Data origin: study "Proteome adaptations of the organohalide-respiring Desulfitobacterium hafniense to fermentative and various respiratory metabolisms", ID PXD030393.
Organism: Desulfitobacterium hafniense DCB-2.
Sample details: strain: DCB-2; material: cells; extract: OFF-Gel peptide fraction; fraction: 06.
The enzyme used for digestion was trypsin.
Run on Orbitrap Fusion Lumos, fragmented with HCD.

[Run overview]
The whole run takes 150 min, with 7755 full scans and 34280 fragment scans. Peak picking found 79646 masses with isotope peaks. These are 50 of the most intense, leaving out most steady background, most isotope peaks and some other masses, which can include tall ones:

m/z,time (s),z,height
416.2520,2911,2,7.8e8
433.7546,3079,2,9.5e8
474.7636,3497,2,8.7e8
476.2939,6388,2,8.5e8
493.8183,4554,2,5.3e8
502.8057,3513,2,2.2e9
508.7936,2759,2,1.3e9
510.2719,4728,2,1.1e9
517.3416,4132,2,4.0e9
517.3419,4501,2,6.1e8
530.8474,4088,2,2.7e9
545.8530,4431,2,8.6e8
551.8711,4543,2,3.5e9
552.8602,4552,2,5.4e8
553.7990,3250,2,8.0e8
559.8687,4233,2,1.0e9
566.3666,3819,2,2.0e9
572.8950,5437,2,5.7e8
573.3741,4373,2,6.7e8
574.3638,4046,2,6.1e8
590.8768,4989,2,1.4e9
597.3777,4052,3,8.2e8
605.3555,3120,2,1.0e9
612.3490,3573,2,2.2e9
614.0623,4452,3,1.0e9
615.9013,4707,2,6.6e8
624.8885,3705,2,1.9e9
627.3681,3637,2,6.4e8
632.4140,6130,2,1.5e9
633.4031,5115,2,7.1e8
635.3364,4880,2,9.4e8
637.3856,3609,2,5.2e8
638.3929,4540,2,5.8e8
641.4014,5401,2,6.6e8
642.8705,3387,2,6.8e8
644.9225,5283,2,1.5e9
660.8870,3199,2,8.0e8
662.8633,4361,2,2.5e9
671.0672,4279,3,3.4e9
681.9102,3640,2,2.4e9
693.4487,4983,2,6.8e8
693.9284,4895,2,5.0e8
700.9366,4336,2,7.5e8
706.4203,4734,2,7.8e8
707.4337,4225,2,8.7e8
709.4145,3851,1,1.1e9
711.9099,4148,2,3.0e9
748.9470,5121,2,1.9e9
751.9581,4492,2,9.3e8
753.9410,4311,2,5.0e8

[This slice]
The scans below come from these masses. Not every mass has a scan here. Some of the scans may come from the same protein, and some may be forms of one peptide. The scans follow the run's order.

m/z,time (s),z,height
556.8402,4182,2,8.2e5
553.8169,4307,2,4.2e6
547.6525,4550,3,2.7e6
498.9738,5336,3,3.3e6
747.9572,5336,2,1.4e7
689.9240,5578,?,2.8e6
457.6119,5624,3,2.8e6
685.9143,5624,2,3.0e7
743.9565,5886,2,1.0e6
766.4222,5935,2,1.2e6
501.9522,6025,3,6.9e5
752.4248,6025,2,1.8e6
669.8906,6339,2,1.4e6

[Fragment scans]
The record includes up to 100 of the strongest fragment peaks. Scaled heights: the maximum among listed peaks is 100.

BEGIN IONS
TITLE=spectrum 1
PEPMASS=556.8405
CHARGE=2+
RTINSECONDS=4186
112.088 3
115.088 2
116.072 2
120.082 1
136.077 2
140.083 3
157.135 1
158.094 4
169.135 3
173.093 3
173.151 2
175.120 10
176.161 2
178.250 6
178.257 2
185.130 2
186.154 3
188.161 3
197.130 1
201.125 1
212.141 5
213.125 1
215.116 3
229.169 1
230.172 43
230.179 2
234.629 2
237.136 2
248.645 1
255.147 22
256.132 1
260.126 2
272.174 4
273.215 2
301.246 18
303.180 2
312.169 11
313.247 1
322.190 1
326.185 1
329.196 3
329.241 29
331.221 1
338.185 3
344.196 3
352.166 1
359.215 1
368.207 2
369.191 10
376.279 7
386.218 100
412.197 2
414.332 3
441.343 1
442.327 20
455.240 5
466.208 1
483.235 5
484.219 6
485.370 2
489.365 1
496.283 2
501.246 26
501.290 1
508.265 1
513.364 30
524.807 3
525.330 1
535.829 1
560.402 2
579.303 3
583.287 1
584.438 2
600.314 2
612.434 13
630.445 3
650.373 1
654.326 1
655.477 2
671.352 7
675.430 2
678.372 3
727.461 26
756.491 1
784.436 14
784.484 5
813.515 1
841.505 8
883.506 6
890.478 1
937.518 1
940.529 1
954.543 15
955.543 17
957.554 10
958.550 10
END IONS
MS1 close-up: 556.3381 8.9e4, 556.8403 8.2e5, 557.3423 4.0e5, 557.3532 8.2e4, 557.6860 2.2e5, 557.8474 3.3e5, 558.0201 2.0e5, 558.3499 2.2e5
Peak assignments: y1 = 175.12 | y2 = 272.17 | y3 = 329.20 | y4 = 386.22 | y5 = 501.25 | y6 = 600.31 | y7 = 671.35 | y8 = 784.44 | b1 = 329.24 | b2 = 442.33 | b3 = 513.36 | b4 = 612.43 | b5 = 727.46 | b6 = 784.48 | b7 = 841.51 | y1-17 = 158.09 | y2-17 = 255.15 | y3-17 = 312.17 | y4-18 = 368.21 | y4-17 = 369.19 | y5-17 = 484.22 | y6-17 = 583.29 | y7-17 = 654.33 | a1 = 301.25 | a2 = 414.33 | a3 = 485.37 | a4 = 584.44 | a6 = 756.49 | a7 = 813.52 | internal IA-28 = 157.14 | internal IA = 185.13 | immonium R-17 = 112.09 | tag ion = 230.17
Interpretation: (tmt)-VIAVN(deam)GGPR - confident, 99%
Protein: NADPH-dependent FMN reductase (Dhaf_1125, B8FZW1)

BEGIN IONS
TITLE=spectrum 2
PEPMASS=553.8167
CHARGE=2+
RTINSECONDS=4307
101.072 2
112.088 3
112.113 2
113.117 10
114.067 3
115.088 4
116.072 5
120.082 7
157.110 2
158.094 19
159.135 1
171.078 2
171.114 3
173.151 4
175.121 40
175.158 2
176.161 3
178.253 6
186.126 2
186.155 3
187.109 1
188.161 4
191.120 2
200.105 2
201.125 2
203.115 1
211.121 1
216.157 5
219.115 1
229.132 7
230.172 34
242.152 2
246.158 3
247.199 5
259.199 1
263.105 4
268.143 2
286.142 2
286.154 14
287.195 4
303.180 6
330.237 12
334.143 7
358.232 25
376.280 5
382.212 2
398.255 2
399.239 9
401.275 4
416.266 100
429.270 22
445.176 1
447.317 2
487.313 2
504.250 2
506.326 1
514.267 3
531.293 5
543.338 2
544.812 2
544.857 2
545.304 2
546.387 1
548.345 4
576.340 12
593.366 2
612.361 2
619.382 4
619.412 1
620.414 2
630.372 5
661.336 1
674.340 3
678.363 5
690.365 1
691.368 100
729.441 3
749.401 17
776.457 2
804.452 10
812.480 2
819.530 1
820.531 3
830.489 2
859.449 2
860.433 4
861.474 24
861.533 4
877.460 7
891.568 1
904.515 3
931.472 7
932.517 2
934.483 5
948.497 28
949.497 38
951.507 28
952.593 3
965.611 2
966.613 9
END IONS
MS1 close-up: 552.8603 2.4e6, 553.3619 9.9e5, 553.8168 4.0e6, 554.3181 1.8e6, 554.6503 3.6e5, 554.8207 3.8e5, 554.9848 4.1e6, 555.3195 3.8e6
Peak assignments: y1 = 175.12 | y2 = 246.16 | y3 = 303.18 | y4 = 416.27 | y5 = 531.29 | y6 = 678.36 | y7 = 749.40 | b1 = 358.23 | b2 = 429.27 | b3 = 576.34 | b4 = 691.37 | b5 = 804.45 | b6 = 861.47 | b7 = 932.52 | y1-18 = 157.11 | y1-17 = 158.09 | y2-17 = 229.13 | y3-17 = 286.15 | y4-18 = 398.26 | y4-17 = 399.24 | y5-17 = 514.27 | y6-17 = 661.34 | b4-17 = 674.34 | a1 = 330.24 | a2 = 401.28 | a3 = 548.35 | a5 = 776.46 | a7 = 904.52 | precursor-18^2 = 544.81 | precursor-17^2 = 545.30 | internal LG = 171.11 | internal AF-28 = 191.12 | internal AF = 219.12 | internal LGA = 242.15 | internal FD = 263.11 | internal DLG = 286.14 | internal AFD = 334.14 | immonium Q = 101.07 | immonium R-17 = 112.09 | immonium F = 120.08 | tag ion = 230.17
Interpretation: (tmt)-QAFDLGAR - confident, 99%
Protein: NADPH-dependent FMN reductase (Dhaf_1125, B8FZW1)

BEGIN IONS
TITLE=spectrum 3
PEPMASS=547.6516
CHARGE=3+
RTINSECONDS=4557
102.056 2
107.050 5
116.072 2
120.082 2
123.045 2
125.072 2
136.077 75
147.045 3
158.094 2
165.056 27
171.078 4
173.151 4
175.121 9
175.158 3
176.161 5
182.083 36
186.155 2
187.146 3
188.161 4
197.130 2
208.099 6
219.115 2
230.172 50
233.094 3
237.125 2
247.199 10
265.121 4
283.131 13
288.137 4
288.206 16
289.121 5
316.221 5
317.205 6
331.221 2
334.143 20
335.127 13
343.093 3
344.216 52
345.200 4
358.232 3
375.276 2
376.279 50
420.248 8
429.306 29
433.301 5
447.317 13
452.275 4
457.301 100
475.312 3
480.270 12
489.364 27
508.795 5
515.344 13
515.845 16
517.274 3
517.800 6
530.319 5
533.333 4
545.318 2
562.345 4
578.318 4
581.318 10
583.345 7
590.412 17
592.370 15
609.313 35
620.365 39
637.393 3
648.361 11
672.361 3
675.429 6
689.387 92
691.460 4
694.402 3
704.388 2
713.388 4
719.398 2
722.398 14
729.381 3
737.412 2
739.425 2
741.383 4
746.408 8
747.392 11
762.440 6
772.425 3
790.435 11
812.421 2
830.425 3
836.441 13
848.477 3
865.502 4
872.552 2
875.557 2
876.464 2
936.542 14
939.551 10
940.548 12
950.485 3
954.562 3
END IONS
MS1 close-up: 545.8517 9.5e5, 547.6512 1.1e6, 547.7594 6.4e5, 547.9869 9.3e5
Peak assignments: y1 = 376.28 | y2 = 489.36 | y3 = 590.41 | y4 = 691.46 | b1 = 317.21 | b2 = 480.27 | b3 = 609.31 | b4 = 722.40 | b5 = 836.44 | b6 = 950.49 | b4-18 = 704.39 | a2 = 452.28 | a3 = 581.32 | a4 = 694.40 | immonium E = 102.06 | immonium Y = 136.08 | tag ion = 230.17
Interpretation: (tmt)-SYELNNTTIK(tmt) - confident, 99%
Protein: Rhamnan synthesis F (Dhaf_4462, B8FVR3)

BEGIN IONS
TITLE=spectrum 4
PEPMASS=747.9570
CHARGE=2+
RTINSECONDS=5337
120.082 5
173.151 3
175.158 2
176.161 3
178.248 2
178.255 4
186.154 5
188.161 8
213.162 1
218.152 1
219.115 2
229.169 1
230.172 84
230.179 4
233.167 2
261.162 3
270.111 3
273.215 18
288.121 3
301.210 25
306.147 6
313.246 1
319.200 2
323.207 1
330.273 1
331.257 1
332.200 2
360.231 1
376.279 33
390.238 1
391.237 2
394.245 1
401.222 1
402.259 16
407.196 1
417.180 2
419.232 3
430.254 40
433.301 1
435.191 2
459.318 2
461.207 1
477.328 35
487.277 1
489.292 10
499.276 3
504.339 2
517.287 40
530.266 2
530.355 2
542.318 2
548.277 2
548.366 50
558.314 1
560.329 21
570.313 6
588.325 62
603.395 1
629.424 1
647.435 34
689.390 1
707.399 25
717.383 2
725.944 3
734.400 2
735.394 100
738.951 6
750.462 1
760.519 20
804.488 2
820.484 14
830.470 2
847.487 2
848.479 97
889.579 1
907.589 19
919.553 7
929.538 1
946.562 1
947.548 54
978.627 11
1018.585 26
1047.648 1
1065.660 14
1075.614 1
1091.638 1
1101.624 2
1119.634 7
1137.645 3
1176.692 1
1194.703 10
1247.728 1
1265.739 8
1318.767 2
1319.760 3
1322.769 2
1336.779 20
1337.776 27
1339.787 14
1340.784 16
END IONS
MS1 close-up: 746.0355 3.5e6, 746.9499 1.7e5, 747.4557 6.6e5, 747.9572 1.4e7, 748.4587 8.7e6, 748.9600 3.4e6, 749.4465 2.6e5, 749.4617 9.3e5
Peak assignments: y1 = 376.28 | y2 = 477.33 | y3 = 548.37 | y4 = 647.44 | y5 = 760.52 | y6 = 907.59 | y7 = 978.63 | y8 = 1065.66 | y9 = 1194.70 | b1 = 301.21 | b2 = 430.25 | b3 = 517.29 | b4 = 588.33 | b5 = 735.39 | b6 = 848.48 | b7 = 947.55 | b8 = 1018.59 | b9 = 1119.63 | y2-18 = 459.32 | y3-18 = 530.36 | y4-18 = 629.42 | y6-18 = 889.58 | y8-18 = 1047.65 | y9-18 = 1176.69 | b3-18 = 499.28 | b4-18 = 570.31 | b5-18 = 717.38 | b6-18 = 830.47 | b7-18 = 929.54 | b9-18 = 1101.62 | a1 = 273.22 | a2 = 402.26 | a3 = 489.29 | a4 = 560.33 | a5 = 707.40 | a6 = 820.48 | a7 = 919.55 | a9 = 1091.64 | precursor-18^2 = 738.95 | internal LV = 213.16 | internal AF = 219.12 | internal FL-28 = 233.17 | internal FL = 261.16 | internal ESA-18 = 270.11 | internal ESA = 288.12 | internal SAF = 306.15 | internal AFL = 332.20 | internal FLV = 360.23 | internal SAFL = 419.23 | internal ESAF = 435.19 | immonium F = 120.08 | tag ion = 230.17
Interpretation: (tmt)-AESAFLVATK(tmt) - confident, 99%
Protein: Rhamnan synthesis F (Dhaf_4462, B8FVR3)

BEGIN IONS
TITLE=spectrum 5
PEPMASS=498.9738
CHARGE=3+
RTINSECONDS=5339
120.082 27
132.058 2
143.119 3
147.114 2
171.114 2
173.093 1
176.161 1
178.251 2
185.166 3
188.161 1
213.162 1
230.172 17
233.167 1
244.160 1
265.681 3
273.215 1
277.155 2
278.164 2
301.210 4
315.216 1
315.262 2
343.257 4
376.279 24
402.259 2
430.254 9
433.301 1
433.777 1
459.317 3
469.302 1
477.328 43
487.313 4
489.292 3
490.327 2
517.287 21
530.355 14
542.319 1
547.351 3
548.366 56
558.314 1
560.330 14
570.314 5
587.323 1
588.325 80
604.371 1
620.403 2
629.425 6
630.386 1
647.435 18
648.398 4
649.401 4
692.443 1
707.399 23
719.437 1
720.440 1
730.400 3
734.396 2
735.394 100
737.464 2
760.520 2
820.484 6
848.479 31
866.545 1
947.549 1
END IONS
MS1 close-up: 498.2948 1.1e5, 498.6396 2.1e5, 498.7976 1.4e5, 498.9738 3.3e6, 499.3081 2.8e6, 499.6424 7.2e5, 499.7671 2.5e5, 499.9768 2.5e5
Same neutral mass as scan 4, in a different charge state and at about the same time. Shared peaks include that scan's b5, b6, b7, y1, y2, y3, y4 and y5.
Peak assignments: y1 = 376.28 | y2 = 477.33 | y3 = 548.37 | y4 = 647.44 | y5 = 760.52 | b1 = 301.21 | b2 = 430.25 | b3 = 517.29 | b4 = 588.33 | b5 = 735.39 | b6 = 848.48 | b7 = 947.55 | y2-18 = 459.32 | y3-18 = 530.36 | y3-18^2 = 265.68 | y4-18 = 629.43 | y4-18^2 = 315.22 | b4-18 = 570.31 | a1 = 273.22 | a2 = 402.26 | a3 = 489.29 | a4 = 560.33 | a5 = 707.40 | a6 = 820.48 | internal VA-28 = 143.12 | internal VA = 171.11 | internal AT = 173.09 | internal LV-28 = 185.17 | internal LV = 213.16 | immonium F = 120.08 | tag ion = 230.17
Interpretation: (tmt)-AESAFLVATK(tmt) - confident, 99%
Protein: Rhamnan synthesis F (Dhaf_4462, B8FVR3)

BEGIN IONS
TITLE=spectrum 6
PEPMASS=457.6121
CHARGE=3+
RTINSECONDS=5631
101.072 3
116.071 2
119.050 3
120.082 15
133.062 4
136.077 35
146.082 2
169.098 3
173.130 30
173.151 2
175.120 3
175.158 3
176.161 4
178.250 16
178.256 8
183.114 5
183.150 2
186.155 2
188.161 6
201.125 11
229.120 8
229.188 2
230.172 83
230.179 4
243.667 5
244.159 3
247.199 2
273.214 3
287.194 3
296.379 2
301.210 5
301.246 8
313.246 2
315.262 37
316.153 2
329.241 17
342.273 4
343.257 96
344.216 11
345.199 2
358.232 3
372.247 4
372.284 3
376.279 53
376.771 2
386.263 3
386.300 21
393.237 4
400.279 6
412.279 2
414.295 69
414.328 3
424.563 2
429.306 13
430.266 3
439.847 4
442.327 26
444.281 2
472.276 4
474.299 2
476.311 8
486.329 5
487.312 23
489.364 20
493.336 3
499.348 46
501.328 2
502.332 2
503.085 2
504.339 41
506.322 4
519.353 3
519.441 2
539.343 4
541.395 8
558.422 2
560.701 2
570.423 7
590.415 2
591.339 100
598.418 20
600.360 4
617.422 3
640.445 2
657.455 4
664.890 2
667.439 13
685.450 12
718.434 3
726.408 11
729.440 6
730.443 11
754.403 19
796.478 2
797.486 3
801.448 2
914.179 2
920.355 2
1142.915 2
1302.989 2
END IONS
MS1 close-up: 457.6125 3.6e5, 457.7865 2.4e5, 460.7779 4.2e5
Peak assignments: y1 = 376.28 | y2 = 504.34 | y3 = 617.42 | b1 = 329.24 | b2 = 476.31 | b3 = 591.34 | b4 = 754.40 | y2-18 = 486.33 | y2-17 = 487.31 | y2-17^2 = 244.16 | a1 = 301.25 | a4 = 726.41 | immonium Q = 101.07 | immonium F = 120.08 | immonium Y = 136.08 | tag ion = 230.17
Interpretation: (tmt)-VFDYIQK(tmt) - probable, 95%
Protein: Rhamnan synthesis F (Dhaf_4462, B8FVR3)

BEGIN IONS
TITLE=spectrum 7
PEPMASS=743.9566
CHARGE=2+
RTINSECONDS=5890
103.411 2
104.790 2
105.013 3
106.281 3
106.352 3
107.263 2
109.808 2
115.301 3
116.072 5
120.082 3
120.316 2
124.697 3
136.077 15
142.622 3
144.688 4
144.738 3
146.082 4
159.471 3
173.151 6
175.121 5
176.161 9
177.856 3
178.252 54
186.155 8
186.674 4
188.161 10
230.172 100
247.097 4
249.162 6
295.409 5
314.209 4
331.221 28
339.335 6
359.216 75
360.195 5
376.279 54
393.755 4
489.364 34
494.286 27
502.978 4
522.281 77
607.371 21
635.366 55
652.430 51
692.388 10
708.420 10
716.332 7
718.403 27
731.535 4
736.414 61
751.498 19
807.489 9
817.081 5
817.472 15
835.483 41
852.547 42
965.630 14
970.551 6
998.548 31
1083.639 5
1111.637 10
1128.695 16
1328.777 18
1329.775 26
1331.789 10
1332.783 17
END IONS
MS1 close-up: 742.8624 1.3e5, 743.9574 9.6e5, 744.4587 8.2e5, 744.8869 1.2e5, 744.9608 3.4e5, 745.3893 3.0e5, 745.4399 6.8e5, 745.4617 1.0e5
Peak assignments: y1 = 376.28 | y2 = 489.36 | y3 = 652.43 | y4 = 751.50 | y5 = 852.55 | y6 = 965.63 | y7 = 1128.70 | b1 = 359.22 | b2 = 522.28 | b3 = 635.37 | b4 = 736.41 | b5 = 835.48 | b6 = 998.55 | b7 = 1111.64 | b4-18 = 718.40 | b5-18 = 817.47 | a1 = 331.22 | a2 = 494.29 | a3 = 607.37 | a4 = 708.42 | a5 = 807.49 | a6 = 970.55 | a7 = 1083.64 | internal ITV = 314.21 | immonium Y = 136.08 | tag ion = 230.17
Interpretation: (tmt)-EYITVYLK(tmt) - confident, 99%
Protein: Rhamnan synthesis F (Dhaf_4462, B8FVR3)

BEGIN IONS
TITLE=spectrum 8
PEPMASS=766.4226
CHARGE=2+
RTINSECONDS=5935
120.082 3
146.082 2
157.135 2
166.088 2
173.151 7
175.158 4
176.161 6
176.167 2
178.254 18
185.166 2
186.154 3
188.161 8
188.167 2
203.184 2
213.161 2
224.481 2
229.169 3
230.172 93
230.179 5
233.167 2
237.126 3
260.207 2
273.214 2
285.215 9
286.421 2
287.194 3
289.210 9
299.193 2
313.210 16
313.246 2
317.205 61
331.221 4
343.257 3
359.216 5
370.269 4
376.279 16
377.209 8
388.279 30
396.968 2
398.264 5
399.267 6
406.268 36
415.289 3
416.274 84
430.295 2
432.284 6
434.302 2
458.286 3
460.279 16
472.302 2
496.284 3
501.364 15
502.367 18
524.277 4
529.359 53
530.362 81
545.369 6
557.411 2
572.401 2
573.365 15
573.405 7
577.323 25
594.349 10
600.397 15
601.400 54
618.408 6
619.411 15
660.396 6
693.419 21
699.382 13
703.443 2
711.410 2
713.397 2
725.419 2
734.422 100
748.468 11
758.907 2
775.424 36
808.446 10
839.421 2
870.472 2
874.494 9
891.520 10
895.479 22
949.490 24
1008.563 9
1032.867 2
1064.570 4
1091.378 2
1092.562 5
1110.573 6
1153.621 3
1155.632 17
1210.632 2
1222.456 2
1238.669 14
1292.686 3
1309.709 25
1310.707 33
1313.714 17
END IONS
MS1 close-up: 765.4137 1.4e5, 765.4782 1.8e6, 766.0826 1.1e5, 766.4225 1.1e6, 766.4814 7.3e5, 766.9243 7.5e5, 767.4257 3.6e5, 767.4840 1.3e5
Peak assignments: y1 = 376.28 | y2 = 594.35 | y3 = 693.42 | y4 = 808.45 | y5 = 895.48 | y6 = 1008.56 | y7 = 1155.63 | b1 = 377.21 | b2 = 524.28 | b5 = 839.42 | y2-17 = 577.32 | b2-64 = 460.28 | b3-64 = 573.37 | b4-64 = 660.40 | b5-64 = 775.42 | b6-64 = 874.49 | b7-64 = 1092.56 | a2 = 496.28 | precursor-64^2 = 734.42 | immonium F = 120.08 | tag ion = 230.17
Interpretation: (tmt)-M(ox)FLSDVW(diox)K(tmt) - possible, 40%
Protein: Rhamnan synthesis F (Dhaf_4462, B8FVR3), if the peptide is right

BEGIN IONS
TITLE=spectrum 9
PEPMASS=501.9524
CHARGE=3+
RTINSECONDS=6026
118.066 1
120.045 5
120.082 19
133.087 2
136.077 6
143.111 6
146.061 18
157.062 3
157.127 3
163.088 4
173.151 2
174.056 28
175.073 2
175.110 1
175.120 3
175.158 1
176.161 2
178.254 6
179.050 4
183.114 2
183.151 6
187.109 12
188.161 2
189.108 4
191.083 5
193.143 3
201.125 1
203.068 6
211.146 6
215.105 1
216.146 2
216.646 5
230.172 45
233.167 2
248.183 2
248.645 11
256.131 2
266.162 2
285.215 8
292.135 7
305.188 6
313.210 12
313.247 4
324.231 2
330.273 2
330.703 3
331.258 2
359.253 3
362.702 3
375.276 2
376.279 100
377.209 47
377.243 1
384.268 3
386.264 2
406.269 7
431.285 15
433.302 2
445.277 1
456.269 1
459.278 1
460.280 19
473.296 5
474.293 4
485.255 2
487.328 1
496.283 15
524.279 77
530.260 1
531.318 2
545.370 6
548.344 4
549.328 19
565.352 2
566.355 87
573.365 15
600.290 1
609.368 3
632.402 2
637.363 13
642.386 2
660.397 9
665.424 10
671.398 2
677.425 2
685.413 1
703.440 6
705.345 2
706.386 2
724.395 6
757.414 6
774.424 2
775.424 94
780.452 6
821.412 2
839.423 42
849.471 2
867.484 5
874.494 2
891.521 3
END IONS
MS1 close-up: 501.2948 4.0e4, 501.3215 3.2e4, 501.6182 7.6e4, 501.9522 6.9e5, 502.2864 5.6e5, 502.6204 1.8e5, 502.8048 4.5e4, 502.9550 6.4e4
Peak assignments: y1 = 376.28 | y2 = 566.36 | y3 = 665.42 | y4 = 780.45 | y5 = 867.48 | b1 = 377.21 | b2 = 524.28 | b3 = 637.36 | b4 = 724.40 | b5 = 839.42 | y1-17 = 359.25 | y2-18 = 548.34 | y2-17 = 549.33 | y5-18 = 849.47 | b2-64 = 460.28 | b3-64 = 573.37 | b4-64 = 660.40 | b4-18 = 706.39 | b5-64 = 775.42 | b5-18 = 821.41 | b6-64 = 874.49 | a2 = 496.28 | a3 = 609.37 | internal SD-28 = 175.07 | internal LS-18 = 183.11 | internal DV-28 = 187.11 | internal LS = 201.13 | internal SD = 203.07 | internal DV = 215.11 | immonium F = 120.08 | tag ion = 230.17
Interpretation: (tmt)-M(ox)FLSDVW(kyn)K(tmt) - probable, 90%
Protein: Rhamnan synthesis F (Dhaf_4462, B8FVR3)

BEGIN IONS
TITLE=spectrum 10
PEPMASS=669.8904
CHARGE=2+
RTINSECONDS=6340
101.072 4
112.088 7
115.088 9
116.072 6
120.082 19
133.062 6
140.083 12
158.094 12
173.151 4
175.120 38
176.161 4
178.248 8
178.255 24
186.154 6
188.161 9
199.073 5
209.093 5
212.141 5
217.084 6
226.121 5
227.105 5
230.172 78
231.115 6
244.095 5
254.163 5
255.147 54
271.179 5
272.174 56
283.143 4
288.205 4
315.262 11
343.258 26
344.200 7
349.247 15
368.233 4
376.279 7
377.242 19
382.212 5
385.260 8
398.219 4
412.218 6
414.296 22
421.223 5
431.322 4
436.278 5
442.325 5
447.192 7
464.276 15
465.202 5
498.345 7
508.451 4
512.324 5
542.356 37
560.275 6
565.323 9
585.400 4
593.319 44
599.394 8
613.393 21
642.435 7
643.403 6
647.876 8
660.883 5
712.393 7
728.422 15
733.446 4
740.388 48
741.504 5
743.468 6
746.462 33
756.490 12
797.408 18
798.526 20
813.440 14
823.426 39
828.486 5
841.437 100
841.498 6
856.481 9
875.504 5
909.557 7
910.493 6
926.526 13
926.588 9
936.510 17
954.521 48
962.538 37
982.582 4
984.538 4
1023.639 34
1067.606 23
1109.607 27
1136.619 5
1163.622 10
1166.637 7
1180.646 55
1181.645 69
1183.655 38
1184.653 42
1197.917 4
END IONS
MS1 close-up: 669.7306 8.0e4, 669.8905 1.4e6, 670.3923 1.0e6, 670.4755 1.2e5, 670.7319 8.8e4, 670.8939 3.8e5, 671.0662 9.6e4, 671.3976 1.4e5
Peak assignments: y1 = 175.12 | y2 = 272.17 | y3 = 385.26 | y4 = 498.35 | y5 = 599.39 | y6 = 746.46 | y7 = 875.50 | y8 = 962.54 | b1 = 377.24 | b2 = 464.28 | b3 = 593.32 | b4 = 740.39 | b5 = 841.44 | b6 = 954.52 | b7 = 1067.61 | y1-17 = 158.09 | y2-18 = 254.16 | y2-17 = 255.15 | y3-17 = 368.23 | b5-18 = 823.43 | b6-18 = 936.51 | a1 = 349.25 | a2 = 436.28 | a3 = 565.32 | a4 = 712.39 | a5 = 813.44 | a6 = 926.53 | precursor-18^2 = 660.88 | internal SE-18 = 199.07 | internal SE = 217.08 | internal SEFT = 465.20 | immonium R-17 = 112.09 | immonium F = 120.08 | tag ion = 230.17
Interpretation: (tmt)-FSEFTLIPR - confident, 99%
Protein: Prokaryotic membrane lipoprotein lipid attachment site profile (Dhaf_1643, B8FPG4)

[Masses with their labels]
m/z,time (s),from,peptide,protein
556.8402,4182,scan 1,(tmt)-VIAVN(deam)GGPR,NADPH-dependent FMN reductase (B8FZW1)
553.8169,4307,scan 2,(tmt)-QAFDLGAR,NADPH-dependent FMN reductase (B8FZW1)
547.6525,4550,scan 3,(tmt)-SYELNNTTIK(tmt),Rhamnan synthesis F (B8FVR3)
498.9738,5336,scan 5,(tmt)-AESAFLVATK(tmt),Rhamnan synthesis F (B8FVR3)
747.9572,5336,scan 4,(tmt)-AESAFLVATK(tmt),Rhamnan synthesis F (B8FVR3)
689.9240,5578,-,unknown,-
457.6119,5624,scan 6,(tmt)-VFDYIQK(tmt),Rhamnan synthesis F (B8FVR3)
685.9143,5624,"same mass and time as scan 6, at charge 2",(tmt)-VFDYIQK(tmt),Rhamnan synthesis F (B8FVR3)
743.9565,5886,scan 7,(tmt)-EYITVYLK(tmt),Rhamnan synthesis F (B8FVR3)
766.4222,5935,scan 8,(tmt)-M(ox)FLSDVW(diox)K(tmt) (only a guess),"Rhamnan synthesis F (B8FVR3), if the peptide is right"
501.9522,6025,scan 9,(tmt)-M(ox)FLSDVW(kyn)K(tmt),Rhamnan synthesis F (B8FVR3)
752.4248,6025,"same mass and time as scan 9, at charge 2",(tmt)-M(ox)FLSDVW(kyn)K(tmt),Rhamnan synthesis F (B8FVR3)
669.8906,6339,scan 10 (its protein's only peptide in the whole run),(tmt)-FSEFTLIPR,Prokaryotic membrane lipoprotein lipid attachment site profile (B8FPG4) (rests on one peptide)

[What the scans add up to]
- Scans 1 and 2: 2 peptides of NADPH-dependent FMN reductase (Dhaf_1125, B8FZW1). These scans cover residues 3-11 and 203-210 of its 217 residues.
- Scans 3, 4, 5, 6, 7 and 9: 5 peptides of Rhamnan synthesis F (Dhaf_4462, B8FVR3). These scans cover residues 18-25, 145-152, 240-246, 340-349 and 357-366 of its 606 residues. Scan 8 may belong here too.